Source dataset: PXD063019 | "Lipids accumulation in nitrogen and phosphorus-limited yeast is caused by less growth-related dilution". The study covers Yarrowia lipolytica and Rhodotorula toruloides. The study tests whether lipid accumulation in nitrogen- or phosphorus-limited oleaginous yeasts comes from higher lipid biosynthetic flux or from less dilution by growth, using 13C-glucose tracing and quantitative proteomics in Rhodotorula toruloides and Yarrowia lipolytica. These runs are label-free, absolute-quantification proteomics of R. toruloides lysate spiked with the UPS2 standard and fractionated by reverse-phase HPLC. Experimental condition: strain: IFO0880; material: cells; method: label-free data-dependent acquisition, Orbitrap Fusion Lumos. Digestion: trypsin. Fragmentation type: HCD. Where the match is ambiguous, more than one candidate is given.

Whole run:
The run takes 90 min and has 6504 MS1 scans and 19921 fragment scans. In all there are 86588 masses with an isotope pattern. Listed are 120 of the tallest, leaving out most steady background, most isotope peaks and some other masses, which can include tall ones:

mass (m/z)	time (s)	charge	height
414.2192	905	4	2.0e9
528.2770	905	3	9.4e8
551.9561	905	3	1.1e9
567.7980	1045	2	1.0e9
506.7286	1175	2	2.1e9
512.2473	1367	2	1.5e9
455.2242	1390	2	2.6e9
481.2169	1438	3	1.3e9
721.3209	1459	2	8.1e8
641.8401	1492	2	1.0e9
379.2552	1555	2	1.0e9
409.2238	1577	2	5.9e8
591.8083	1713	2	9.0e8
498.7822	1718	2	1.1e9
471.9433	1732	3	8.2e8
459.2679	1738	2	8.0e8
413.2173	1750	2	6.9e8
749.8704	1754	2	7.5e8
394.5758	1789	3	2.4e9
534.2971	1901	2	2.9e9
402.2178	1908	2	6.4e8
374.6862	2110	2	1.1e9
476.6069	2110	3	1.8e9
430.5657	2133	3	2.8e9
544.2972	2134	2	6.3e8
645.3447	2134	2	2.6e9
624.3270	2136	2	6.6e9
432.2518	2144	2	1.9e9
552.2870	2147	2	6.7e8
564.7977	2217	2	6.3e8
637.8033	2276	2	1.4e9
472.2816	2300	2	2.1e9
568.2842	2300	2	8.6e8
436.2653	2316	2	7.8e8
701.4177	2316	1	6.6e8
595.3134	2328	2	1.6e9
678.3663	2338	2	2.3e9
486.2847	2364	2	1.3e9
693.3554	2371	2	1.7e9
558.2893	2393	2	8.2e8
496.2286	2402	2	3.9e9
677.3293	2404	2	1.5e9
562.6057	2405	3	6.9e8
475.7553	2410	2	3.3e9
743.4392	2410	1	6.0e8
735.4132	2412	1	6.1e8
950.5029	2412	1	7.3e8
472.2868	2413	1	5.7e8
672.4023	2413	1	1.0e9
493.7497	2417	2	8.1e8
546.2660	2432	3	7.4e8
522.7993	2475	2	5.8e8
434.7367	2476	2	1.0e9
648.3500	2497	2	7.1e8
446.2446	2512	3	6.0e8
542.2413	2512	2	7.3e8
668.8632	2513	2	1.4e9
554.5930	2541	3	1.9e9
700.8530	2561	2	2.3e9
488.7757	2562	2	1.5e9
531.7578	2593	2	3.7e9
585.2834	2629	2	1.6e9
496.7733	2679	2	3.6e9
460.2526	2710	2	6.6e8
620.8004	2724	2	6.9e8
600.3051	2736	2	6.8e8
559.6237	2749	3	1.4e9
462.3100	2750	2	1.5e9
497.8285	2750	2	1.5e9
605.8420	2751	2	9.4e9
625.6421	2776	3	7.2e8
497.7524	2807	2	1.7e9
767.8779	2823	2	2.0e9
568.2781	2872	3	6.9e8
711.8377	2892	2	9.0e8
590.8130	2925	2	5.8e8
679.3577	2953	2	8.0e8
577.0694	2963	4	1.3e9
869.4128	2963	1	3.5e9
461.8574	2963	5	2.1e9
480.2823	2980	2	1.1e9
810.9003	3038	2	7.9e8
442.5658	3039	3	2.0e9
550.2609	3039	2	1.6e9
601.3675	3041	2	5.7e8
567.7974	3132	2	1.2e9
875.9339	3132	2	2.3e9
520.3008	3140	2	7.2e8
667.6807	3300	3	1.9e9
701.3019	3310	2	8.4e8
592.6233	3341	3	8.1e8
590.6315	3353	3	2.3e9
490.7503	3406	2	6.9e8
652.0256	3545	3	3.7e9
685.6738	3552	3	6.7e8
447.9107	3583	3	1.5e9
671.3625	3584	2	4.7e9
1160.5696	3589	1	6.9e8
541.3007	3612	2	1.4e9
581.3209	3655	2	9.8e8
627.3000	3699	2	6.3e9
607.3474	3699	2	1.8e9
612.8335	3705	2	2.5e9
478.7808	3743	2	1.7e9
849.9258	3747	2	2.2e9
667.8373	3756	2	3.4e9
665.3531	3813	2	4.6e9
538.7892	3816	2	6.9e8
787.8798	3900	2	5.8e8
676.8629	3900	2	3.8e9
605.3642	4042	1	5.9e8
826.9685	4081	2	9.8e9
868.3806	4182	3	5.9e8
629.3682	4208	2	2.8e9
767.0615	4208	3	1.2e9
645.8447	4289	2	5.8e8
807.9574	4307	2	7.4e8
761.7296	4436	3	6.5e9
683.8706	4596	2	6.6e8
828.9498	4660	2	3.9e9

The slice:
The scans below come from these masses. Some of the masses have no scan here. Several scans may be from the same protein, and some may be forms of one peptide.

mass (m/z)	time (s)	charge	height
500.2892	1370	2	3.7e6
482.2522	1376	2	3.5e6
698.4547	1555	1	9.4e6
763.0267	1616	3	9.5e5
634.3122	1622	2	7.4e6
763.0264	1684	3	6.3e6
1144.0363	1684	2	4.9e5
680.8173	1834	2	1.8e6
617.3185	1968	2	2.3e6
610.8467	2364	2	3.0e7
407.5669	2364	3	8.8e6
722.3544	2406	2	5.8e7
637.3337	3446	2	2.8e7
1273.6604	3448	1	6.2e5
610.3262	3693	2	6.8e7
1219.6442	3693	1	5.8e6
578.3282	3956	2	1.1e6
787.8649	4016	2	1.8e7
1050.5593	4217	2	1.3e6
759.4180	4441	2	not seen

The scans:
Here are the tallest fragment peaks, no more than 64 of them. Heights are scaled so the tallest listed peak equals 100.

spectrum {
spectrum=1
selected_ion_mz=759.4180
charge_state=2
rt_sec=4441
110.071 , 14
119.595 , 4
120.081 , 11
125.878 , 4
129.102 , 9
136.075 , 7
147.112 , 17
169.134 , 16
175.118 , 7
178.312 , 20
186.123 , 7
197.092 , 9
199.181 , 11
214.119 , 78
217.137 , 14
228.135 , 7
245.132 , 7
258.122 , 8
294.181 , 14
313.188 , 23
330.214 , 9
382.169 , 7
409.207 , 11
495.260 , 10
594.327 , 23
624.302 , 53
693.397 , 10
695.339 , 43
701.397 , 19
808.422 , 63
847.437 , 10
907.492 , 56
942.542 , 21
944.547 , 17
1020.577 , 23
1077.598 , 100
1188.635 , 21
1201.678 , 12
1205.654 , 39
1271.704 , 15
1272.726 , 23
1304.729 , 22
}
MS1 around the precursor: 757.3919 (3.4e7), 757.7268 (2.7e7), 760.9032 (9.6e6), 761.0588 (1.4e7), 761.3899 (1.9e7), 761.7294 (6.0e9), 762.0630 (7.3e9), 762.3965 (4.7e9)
Potential peptides:
1. VNVQGLVLAGSADFK (0.99)
From: RHTO0S10e04896g1_1 (RHTO0S_10e04896g, A0A061B6S8)
Marked peaks: {"120.081": "imm F", "129.102": "y1-H2O", "147.112": "y1", "186.123": "a2", "197.092": "b2-NH3", "214.119": "b2", "228.135": "int. VQ", "294.181": "y2", "313.188": "b3", "409.207": "y3", "594.327": "b6-NH3", "624.302": "y6", "693.397": "b7-NH3", "695.339": "y7", "808.422": "y8", "907.492": "y9", "1020.577": "y10", "1077.598": "y11", "1188.635": "y12-NH3", "1205.654": "y12", "1304.729": "y13"}

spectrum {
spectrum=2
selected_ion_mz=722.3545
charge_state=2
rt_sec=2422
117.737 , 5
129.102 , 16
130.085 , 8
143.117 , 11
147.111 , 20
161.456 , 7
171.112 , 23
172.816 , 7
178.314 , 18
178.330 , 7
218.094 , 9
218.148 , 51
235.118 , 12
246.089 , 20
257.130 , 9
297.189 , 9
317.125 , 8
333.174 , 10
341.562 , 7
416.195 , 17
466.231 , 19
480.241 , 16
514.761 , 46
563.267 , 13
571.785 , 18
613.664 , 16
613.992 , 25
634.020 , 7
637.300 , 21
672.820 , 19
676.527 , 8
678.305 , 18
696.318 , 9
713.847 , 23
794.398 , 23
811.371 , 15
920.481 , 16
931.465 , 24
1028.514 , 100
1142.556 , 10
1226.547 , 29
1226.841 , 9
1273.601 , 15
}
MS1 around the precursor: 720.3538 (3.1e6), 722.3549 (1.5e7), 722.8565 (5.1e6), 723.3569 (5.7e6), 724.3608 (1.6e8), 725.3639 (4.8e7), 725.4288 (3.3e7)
Potential peptides:
1. VAMNPHNTVFDAK (0.99)
From: Heat shock protein 70 family (AAT19DRAFT_9983, A0A2T0A1H5)
Marked peaks: {"129.102": "y1-H2O", "130.085": "y1-NH3", "143.117": "a2", "147.111": "y1", "171.112": "b2", "218.094": "int. MN-CO", "218.148": "y2", "235.118": "int. PH", "246.089": "int. MN", "317.125": "int. AMN", "333.174": "y3", "416.195": "b4", "466.231": "y8++", "480.241": "y4", "514.761": "y9++", "563.267": "y10-NH3++", "571.785": "y10++", "637.300": "y11++", "672.820": "y12++", "713.847": "parent-NH3++", "794.398": "y7", "931.465": "y8", "1028.514": "y9", "1142.556": "y10", "1226.547": "b11", "1273.601": "y11"}

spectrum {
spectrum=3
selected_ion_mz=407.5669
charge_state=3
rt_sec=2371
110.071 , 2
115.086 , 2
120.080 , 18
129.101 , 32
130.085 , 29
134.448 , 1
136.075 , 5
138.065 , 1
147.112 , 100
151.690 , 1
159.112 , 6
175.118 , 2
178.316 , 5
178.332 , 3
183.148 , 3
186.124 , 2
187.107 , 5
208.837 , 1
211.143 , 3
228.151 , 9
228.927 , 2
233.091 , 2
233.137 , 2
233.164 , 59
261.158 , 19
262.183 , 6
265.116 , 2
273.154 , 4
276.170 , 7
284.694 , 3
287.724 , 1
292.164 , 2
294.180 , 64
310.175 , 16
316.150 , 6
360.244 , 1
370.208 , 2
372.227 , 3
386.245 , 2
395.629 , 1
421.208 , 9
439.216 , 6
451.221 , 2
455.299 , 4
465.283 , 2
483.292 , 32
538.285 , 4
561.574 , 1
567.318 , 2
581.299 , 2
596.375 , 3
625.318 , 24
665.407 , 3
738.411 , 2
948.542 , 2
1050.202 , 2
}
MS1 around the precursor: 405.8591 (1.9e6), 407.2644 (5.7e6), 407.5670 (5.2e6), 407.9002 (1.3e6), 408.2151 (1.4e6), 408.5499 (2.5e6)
Potential peptides:
1. SGKPIISVEYK (0.99)
From: Heat shock protein 70 family (AAT19DRAFT_9983, A0A2T0A1H5)
Marked peaks: {"129.101": "y1-H2O", "130.085": "y1-NH3", "136.075": "imm Y", "147.112": "y1", "159.112": "int. SV-CO", "183.148": "int. PI-CO", "186.124": "int. GK", "187.107": "int. SV", "211.143": "int. PI", "273.154": "b3", "292.164": "y2-H2O", "310.175": "y2", "316.150": "int. SVE", "370.208": "b4", "421.208": "y3-H2O", "439.216": "y3", "455.299": "a5", "465.283": "b5-H2O", "483.292": "b5", "538.285": "y4", "596.375": "b6", "625.318": "y5", "738.411": "y6", "948.542": "y8"}

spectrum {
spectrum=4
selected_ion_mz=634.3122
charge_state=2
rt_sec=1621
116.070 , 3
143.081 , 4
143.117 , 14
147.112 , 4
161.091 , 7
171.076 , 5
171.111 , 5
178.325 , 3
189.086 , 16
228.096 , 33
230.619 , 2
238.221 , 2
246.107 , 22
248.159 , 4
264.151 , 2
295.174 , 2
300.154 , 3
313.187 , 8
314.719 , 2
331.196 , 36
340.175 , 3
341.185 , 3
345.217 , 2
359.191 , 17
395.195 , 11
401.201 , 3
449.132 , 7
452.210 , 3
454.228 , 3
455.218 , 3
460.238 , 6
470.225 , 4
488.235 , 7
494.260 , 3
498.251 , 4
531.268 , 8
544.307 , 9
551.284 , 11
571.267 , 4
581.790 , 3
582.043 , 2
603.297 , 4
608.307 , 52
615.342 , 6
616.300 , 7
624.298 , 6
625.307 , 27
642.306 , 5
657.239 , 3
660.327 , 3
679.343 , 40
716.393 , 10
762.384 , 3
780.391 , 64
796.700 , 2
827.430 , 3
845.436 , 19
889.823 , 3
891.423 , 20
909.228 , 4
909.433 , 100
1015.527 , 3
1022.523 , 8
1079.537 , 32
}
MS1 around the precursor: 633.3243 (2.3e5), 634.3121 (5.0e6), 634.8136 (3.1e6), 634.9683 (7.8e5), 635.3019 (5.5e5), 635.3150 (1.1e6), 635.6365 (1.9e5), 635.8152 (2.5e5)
Potential peptides:
1. STGIETAGGVM(+15.99)TK (0.99)
From: Heat shock protein 70 family (AAT19DRAFT_9983, A0A2T0A1H5)
Marked peaks: {"143.117": "int. GI-CO", "147.112": "y1", "161.091": "a2", "171.076": "b2-H2O", "171.111": "int. GI", "189.086": "b2", "228.096": "b3-H2O", "246.107": "b3", "248.159": "y2", "300.154": "int. GIE", "331.196": "a4", "340.175": "y7++", "341.185": "b4-H2O", "359.191": "b4", "395.195": "y3", "401.201": "int. TGIE", "455.218": "y9++", "460.238": "a5", "470.225": "b5-H2O", "488.235": "b5", "494.260": "y4", "531.268": "y11-H2O++", "544.307": "y6-CH4SO", "551.284": "y5", "571.267": "b6-H2O", "581.790": "y12-H2O++", "608.307": "y6", "615.342": "y7-CH4SO", "625.307": "parent-H2O++", "642.306": "b7-H2O", "660.327": "b7", "679.343": "y7", "716.393": "y8-CH4SO", "762.384": "y8-H2O", "780.391": "y8", "845.436": "y9-CH4SO", "891.423": "y9-H2O", "909.433": "y9", "1022.523": "y10", "1079.537": "y11"}

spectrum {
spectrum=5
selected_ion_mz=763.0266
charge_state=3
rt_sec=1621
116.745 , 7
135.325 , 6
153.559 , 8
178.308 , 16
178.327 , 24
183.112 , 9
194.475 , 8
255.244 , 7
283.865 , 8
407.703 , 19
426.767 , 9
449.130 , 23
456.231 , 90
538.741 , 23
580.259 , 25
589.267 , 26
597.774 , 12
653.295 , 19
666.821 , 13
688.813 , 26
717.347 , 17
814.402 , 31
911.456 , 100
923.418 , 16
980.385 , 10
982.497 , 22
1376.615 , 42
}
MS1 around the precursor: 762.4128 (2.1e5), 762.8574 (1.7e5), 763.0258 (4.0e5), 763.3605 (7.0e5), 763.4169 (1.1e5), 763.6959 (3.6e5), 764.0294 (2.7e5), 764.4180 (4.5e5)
Potential peptides:
1. DSQGAEHVVH(+15.99)TQAPPPSASNNK (0.35)
From: RHTO0S10e04896g1_1 (RHTO0S_10e04896g, A0A061B6S8), if the peptide is right
Marked peaks: {"407.703": "y8++", "456.231": "y9++", "538.741": "b10++", "580.259": "b11-H2O++", "589.267": "b11++", "653.295": "b12++", "688.813": "b13++", "717.347": "y7", "814.402": "y8", "911.456": "y9", "923.418": "b9", "982.497": "y10", "1376.615": "b13"}

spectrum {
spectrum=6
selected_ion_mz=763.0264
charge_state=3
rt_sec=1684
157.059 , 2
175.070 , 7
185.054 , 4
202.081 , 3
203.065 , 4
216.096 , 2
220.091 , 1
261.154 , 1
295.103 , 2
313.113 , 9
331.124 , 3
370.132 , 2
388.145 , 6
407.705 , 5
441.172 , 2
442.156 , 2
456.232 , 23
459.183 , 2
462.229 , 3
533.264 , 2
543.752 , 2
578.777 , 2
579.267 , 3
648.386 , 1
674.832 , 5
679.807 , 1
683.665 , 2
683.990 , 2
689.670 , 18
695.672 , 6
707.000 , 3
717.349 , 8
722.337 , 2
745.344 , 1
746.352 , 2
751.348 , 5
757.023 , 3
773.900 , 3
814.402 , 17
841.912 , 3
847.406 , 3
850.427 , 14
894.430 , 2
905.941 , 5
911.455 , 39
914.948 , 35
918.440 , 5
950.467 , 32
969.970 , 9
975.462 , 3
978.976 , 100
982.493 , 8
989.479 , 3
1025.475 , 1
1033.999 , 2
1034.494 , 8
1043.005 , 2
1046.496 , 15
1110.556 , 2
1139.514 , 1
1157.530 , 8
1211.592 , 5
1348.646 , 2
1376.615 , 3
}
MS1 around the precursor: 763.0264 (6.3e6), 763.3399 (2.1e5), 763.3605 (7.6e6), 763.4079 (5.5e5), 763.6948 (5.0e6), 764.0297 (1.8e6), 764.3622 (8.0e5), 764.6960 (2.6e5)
Potential peptides:
1. DSQGAEH(+15.99)VVHTQAPPPSASNNK (0.90)
From: RHTO0S10e04896g1_1 (RHTO0S_10e04896g, A0A061B6S8)
Marked peaks: {"175.070": "a2", "185.054": "b2-H2O", "202.081": "int. SN", "203.065": "b2", "216.096": "int. SQ", "261.154": "y2", "313.113": "b3-H2O", "331.124": "b3", "370.132": "b4-H2O", "388.145": "b4", "407.705": "y8++", "441.172": "b5-H2O", "442.156": "b5-NH3", "456.232": "y9++", "459.183": "b5", "462.229": "y4", "533.264": "y5", "674.832": "y13++", "679.807": "b13-H2O++", "695.672": "y20+++", "717.349": "y7", "757.023": "parent-H2O+++", "773.900": "y15++", "814.402": "y8", "841.912": "y16-NH3++", "850.427": "y16++", "894.430": "y9-NH3", "905.941": "y17-H2O++", "911.455": "y9", "914.948": "y17++", "950.467": "y18++", "969.970": "y19-H2O++", "978.976": "y19++", "982.493": "y10", "1033.999": "y20-H2O++", "1034.494": "y20-NH3++", "1043.005": "y20++", "1110.556": "y11", "1211.592": "y12", "1348.646": "y13", "1376.615": "b13"}

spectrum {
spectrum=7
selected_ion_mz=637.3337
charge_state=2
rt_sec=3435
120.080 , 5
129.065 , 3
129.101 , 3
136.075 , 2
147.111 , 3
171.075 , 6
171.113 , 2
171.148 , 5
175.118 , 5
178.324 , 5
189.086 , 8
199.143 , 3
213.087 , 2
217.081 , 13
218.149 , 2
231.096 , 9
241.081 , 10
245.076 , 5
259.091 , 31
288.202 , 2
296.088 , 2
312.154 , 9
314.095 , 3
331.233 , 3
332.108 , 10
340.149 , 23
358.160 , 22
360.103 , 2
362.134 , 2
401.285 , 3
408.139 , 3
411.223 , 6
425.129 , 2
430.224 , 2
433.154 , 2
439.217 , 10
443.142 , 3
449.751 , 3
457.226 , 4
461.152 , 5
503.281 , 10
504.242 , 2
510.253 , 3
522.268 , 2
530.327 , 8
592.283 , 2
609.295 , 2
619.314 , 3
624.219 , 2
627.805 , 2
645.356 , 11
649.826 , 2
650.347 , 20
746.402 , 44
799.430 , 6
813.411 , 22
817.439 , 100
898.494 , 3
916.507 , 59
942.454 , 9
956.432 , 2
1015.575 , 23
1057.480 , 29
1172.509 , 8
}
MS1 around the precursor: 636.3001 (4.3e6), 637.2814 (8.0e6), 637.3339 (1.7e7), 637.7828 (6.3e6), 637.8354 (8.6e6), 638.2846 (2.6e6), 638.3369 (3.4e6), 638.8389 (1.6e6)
Potential peptides:
1. EEVVATDELLR (0.99)
From: Transcription elongation factor (FGENESH: predicted gene_2.605, A0A0K3CAK6)
Marked peaks: {"171.113": "int. VA", "171.148": "int. VV-CO", "175.118": "y1", "189.086": "int. TD-CO", "199.143": "int. VV", "217.081": "int. TD", "231.096": "a2", "241.081": "b2-H2O", "245.076": "int. DE", "259.091": "b2", "288.202": "y2", "340.149": "b3-H2O", "358.160": "b3", "401.285": "y3", "439.217": "b4-H2O", "449.751": "y8-H2O++", "457.226": "b4", "510.253": "b5-H2O", "530.327": "y4", "645.356": "y5", "746.402": "y6", "799.430": "y7-H2O", "817.439": "y7", "898.494": "y8-H2O", "916.507": "y8", "1015.575": "y9"}

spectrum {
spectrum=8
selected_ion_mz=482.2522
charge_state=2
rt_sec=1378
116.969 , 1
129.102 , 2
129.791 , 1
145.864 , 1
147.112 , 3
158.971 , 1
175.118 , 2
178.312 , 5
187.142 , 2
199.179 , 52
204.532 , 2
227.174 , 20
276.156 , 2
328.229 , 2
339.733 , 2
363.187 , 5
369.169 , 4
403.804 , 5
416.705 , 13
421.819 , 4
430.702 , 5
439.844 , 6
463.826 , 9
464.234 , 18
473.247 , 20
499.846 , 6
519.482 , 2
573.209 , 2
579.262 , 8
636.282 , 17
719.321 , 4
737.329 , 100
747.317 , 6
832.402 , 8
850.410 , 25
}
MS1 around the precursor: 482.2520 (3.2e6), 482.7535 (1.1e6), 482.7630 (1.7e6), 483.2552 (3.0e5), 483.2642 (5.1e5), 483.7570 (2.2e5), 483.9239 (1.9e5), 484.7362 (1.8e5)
Potential peptides:
1. ILTGDTSEK (0.99)
From: Heat shock protein 70 family (AAT19DRAFT_9983, A0A2T0A1H5)
Marked peaks: {"129.102": "y1-H2O", "147.112": "y1", "199.179": "a2", "227.174": "b2", "276.156": "y2", "363.187": "y3", "369.169": "y7++", "416.705": "y8-H2O++", "464.234": "y4", "473.247": "parent-H2O++", "579.262": "y5", "636.282": "y6", "719.321": "y7-H2O", "737.329": "y7", "832.402": "y8-H2O", "850.410": "y8"}

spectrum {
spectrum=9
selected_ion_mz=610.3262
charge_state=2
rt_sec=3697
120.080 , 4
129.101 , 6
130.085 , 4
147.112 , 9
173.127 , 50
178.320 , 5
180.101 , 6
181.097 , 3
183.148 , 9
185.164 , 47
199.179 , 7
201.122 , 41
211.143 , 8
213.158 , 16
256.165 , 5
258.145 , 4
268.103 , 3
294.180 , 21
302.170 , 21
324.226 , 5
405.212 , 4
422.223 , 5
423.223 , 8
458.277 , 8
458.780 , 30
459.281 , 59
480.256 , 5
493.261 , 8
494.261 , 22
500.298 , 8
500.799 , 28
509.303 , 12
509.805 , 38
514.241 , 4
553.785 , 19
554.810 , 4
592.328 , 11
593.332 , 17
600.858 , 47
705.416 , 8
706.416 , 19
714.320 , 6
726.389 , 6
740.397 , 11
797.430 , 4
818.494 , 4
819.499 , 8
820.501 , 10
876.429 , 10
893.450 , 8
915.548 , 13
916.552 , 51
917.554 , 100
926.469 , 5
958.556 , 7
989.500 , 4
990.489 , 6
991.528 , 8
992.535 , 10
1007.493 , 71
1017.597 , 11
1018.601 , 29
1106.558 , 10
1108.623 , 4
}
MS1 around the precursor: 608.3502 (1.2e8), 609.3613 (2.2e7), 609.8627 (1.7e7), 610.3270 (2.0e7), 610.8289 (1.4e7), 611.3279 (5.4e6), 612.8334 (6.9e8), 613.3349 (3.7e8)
Potential peptides:
1. LVNH(+15.99)FVAEFK (0.90)
From: Heat shock protein 70 family (AAT19DRAFT_9983, A0A2T0A1H5)
Marked peaks: {"120.080": "imm F", "129.101": "y1-H2O", "130.085": "y1-NH3", "147.112": "y1", "185.164": "a2", "213.158": "b2", "294.180": "y2", "405.212": "y3-H2O", "423.223": "y3", "480.256": "b4", "494.261": "y4", "514.241": "int. VNH(+15.99)F", "553.785": "y9++", "593.332": "y5", "726.389": "b6", "740.397": "y6", "797.430": "b7", "876.429": "y7-NH3", "893.450": "y7", "926.469": "b8", "1007.493": "y8", "1106.558": "y9"}

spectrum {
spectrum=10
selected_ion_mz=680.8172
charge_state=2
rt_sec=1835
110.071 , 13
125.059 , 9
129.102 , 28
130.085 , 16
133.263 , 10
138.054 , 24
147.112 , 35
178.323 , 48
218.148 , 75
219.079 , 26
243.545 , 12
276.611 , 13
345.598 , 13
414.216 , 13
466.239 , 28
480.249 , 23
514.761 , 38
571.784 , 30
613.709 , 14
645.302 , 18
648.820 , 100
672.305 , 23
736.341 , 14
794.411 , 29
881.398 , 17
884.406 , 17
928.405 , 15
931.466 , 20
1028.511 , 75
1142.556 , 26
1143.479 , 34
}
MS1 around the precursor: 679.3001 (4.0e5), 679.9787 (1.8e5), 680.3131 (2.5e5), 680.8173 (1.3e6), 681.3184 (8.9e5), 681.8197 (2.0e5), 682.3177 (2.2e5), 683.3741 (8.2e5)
Against scan 2, this peptide measures about 83.07 Da lighter. The peaks in common include scan 2's y4, y7, y8, y8++, y9, y9++, y10 and y10++. Shifted by that mass: that scan's b11 to 1143.479 (b10 here).
Potential peptides:
1. AM(+15.99)NPHNTVFDAK (0.99)
From: Heat shock protein 70 family (AAT19DRAFT_9983, A0A2T0A1H5)
Marked peaks: {"110.071": "imm H", "129.102": "y1-H2O", "130.085": "y1-NH3", "147.112": "y1", "218.148": "y2", "219.079": "b2", "466.239": "y8++", "480.249": "y4", "514.761": "y9++", "571.784": "y10++", "645.302": "y11++", "648.820": "parent-CH4SO++", "672.305": "parent-NH3++", "794.411": "y7", "881.398": "b8", "931.466": "y8", "1028.511": "y9", "1142.556": "y10", "1143.479": "b10"}

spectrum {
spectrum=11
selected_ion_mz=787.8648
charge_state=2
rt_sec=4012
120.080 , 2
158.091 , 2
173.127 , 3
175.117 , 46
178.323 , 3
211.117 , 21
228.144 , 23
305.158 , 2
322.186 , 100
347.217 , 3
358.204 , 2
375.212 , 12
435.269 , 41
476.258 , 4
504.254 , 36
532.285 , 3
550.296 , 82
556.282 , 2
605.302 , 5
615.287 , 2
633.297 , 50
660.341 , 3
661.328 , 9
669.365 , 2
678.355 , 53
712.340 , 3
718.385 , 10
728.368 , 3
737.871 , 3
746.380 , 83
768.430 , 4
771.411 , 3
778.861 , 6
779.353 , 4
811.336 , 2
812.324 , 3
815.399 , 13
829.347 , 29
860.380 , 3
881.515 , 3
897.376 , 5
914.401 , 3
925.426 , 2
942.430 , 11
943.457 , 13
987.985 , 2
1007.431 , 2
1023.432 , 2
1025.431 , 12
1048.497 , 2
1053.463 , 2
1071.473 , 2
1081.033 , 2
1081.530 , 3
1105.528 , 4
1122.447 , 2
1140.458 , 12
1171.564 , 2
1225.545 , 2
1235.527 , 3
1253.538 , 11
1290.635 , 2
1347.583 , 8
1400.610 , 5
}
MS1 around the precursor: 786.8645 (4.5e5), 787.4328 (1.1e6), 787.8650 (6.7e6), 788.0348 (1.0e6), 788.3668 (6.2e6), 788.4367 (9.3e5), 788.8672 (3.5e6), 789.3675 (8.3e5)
Potential peptides:
1. ARFEELC(+47.98)QDLFR (0.90)
From: Heat shock protein 70 family (AAT19DRAFT_9983, A0A2T0A1H5)
Marked peaks: {"120.080": "imm F", "158.091": "y1-NH3", "175.117": "y1", "211.117": "b2-NH3", "228.144": "b2", "305.158": "y2-NH3", "322.186": "y2", "347.217": "a3", "375.212": "b3", "435.269": "y3", "476.258": "a4", "504.254": "b4", "532.285": "y4-H2O", "550.296": "y4", "605.302": "a5", "615.287": "b5-H2O", "633.297": "b5", "660.341": "y5-H2O", "661.328": "y5-NH3", "678.355": "y5", "718.385": "a6", "728.368": "b6-H2O", "746.380": "b6", "778.861": "parent-H2O++", "779.353": "parent-NH3++", "811.336": "y6-H2O", "812.324": "y6-NH3", "829.347": "y6", "897.376": "b7", "942.430": "y7", "1025.431": "b8", "1053.463": "y8-H2O", "1071.473": "y8", "1122.447": "b9-H2O", "1140.458": "b9", "1225.545": "a10", "1235.527": "b10-H2O", "1253.538": "b10", "1347.583": "y10", "1400.610": "b11"}

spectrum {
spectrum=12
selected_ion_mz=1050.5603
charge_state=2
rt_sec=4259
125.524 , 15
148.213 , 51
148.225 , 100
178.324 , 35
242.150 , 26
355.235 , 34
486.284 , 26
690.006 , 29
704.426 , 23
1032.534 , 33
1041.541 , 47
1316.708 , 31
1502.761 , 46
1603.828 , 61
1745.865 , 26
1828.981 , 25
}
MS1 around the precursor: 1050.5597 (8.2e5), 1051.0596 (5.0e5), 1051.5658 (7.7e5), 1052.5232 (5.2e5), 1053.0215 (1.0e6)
Potential peptides:
1. QLIAATGESQNSEDAVIILK (0.90)
From: Transcription elongation factor (FGENESH: predicted gene_2.605, A0A0K3CAK6)
Marked peaks: {"242.150": "b2", "355.235": "b3", "1041.541": "parent-H2O++", "1316.708": "y12", "1502.761": "y14", "1603.828": "y15", "1745.865": "y17"}

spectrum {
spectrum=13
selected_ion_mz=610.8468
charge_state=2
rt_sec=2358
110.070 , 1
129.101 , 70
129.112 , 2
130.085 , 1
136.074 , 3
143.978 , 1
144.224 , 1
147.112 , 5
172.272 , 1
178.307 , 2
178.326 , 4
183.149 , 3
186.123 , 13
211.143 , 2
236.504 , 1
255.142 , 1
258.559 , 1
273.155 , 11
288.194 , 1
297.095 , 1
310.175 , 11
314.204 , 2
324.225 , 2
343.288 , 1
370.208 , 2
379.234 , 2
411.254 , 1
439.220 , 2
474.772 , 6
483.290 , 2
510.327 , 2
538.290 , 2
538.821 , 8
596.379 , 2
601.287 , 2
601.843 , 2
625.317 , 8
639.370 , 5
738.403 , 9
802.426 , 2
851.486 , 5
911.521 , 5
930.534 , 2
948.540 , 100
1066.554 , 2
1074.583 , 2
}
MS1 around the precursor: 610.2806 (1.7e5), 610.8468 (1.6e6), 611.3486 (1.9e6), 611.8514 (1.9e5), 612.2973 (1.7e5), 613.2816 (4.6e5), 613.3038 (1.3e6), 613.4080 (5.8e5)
The same neutral mass as scan 3, at another charge and at about the same time. Shared peaks include that scan's b6, y1, y2, y3, y4, y5, y6 and y8.
Potential peptides:
1. SGKPIISVEYK (0.99)
From: Heat shock protein 70 family (AAT19DRAFT_9983, A0A2T0A1H5)
Marked peaks: {"129.101": "y1-H2O", "130.085": "y1-NH3", "136.074": "imm Y", "147.112": "y1", "183.149": "int. PI-CO", "186.123": "int. GK", "211.143": "int. PI", "255.142": "b3-H2O", "273.155": "b3", "310.175": "y2", "314.204": "int. IIS", "324.225": "int. PII", "370.208": "b4", "439.220": "y3", "474.772": "y8++", "483.290": "b5", "510.327": "int. PIISV", "538.290": "y4", "538.821": "y9++", "596.379": "b6", "601.843": "parent-H2O++", "625.317": "y5", "639.370": "int. PIISVE", "738.403": "y6", "851.486": "y7", "911.521": "b9", "930.534": "y8-H2O", "948.540": "y8", "1074.583": "b10"}

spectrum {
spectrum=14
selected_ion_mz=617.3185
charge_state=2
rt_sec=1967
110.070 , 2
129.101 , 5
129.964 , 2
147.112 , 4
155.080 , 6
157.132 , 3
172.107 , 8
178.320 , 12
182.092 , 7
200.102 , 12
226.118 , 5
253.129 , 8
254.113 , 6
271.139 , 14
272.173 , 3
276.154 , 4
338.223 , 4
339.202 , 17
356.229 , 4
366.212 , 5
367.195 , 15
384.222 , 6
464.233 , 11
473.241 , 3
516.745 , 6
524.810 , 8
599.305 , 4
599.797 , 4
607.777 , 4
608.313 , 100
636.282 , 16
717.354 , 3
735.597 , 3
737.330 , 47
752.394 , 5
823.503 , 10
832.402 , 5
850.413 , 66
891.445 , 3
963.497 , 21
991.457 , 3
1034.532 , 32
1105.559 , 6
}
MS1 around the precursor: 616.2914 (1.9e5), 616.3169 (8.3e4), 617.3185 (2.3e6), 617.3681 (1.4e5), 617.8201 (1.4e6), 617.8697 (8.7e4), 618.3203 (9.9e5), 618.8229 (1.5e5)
Compared with scan 8, this peptide measures about 270.13 Da heavier. Shared peaks include scan 8's y1, y2, y4, y6, y7 and y8.
Potential peptides:
1. QAAILTGDTSEK (0.99)
From: Heat shock protein 70 family (AAT19DRAFT_9983, A0A2T0A1H5)
Marked peaks: {"129.101": "y1-H2O", "147.112": "y1", "172.107": "a2", "182.092": "b2-H2O", "200.102": "b2", "253.129": "b3-H2O", "254.113": "b3-NH3", "271.139": "b3", "276.154": "y2", "356.229": "a4", "366.212": "b4-H2O", "367.195": "b4-NH3", "384.222": "b4", "464.233": "y4", "473.241": "y9-H2O++", "608.313": "parent-H2O++", "636.282": "y6", "737.330": "y7", "752.394": "b8-H2O", "832.402": "y8-H2O", "850.413": "y8", "963.497": "y9", "1034.532": "y10", "1105.559": "y11"}

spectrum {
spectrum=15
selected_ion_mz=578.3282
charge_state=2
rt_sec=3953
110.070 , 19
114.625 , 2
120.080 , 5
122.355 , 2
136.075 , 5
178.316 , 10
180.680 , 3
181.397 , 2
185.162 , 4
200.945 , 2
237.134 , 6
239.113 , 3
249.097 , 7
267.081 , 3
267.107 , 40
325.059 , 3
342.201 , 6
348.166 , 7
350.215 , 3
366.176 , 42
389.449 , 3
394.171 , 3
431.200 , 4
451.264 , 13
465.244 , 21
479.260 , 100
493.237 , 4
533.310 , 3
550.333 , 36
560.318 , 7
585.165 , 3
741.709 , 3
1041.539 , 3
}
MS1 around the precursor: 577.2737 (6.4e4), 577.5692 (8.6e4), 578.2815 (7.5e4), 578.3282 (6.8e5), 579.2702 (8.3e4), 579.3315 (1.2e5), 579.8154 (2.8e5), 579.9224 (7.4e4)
Potential peptides: no confident match

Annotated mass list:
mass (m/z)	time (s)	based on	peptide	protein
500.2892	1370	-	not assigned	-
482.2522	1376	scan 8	ILTGDTSEK	Heat shock protein 70 family (A0A2T0A1H5)
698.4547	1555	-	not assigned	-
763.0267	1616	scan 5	DSQGAEHVVH(+15.99)TQAPPPSASNNK (only a guess)	RHTO0S10e04896g1_1 (A0A061B6S8), if the peptide is right
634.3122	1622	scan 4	STGIETAGGVM(+15.99)TK	Heat shock protein 70 family (A0A2T0A1H5)
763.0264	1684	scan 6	DSQGAEH(+15.99)VVHTQAPPPSASNNK	RHTO0S10e04896g1_1 (A0A061B6S8)
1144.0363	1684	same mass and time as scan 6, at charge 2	DSQGAEH(+15.99)VVHTQAPPPSASNNK	RHTO0S10e04896g1_1 (A0A061B6S8)
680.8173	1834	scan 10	AM(+15.99)NPHNTVFDAK	Heat shock protein 70 family (A0A2T0A1H5)
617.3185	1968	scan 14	QAAILTGDTSEK	Heat shock protein 70 family (A0A2T0A1H5)
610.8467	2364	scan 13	SGKPIISVEYK	Heat shock protein 70 family (A0A2T0A1H5)
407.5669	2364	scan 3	SGKPIISVEYK	Heat shock protein 70 family (A0A2T0A1H5)
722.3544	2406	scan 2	VAMNPHNTVFDAK	Heat shock protein 70 family (A0A2T0A1H5)
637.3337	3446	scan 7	EEVVATDELLR	Transcription elongation factor (A0A0K3CAK6)
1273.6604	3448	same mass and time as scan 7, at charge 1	EEVVATDELLR	Transcription elongation factor (A0A0K3CAK6)
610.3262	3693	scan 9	LVNH(+15.99)FVAEFK	Heat shock protein 70 family (A0A2T0A1H5)
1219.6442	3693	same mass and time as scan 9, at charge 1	LVNH(+15.99)FVAEFK	Heat shock protein 70 family (A0A2T0A1H5)
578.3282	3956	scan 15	not assigned	-
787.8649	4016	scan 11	ARFEELC(+47.98)QDLFR	Heat shock protein 70 family (A0A2T0A1H5)
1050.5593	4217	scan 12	QLIAATGESQNSEDAVIILK	Transcription elongation factor (A0A0K3CAK6)
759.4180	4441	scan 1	VNVQGLVLAGSADFK	RHTO0S10e04896g1_1 (A0A061B6S8)

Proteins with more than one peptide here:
- Scans 1 and 6: 2 peptides of RHTO0S10e04896g1_1 (RHTO0S_10e04896g, A0A061B6S8). These scans cover residues 217-231 and 333-354 of its 458 residues. Scan 5 may belong here too.
- Scans 2, 3, 4, 8, 9, 10, 11, 13 and 14: 8 peptides of Heat shock protein 70 family (AAT19DRAFT_9983, A0A2T0A1H5). These scans cover residues 58-70, 97-107, 236-245, 299-310, 375-386 and 399-411 of its 663 residues.
- Scans 7 and 12: 2 peptides of Transcription elongation factor (FGENESH: predicted gene_2.605, A0A0K3CAK6). These scans cover residues 13-32 and 36-46 of its 348 residues.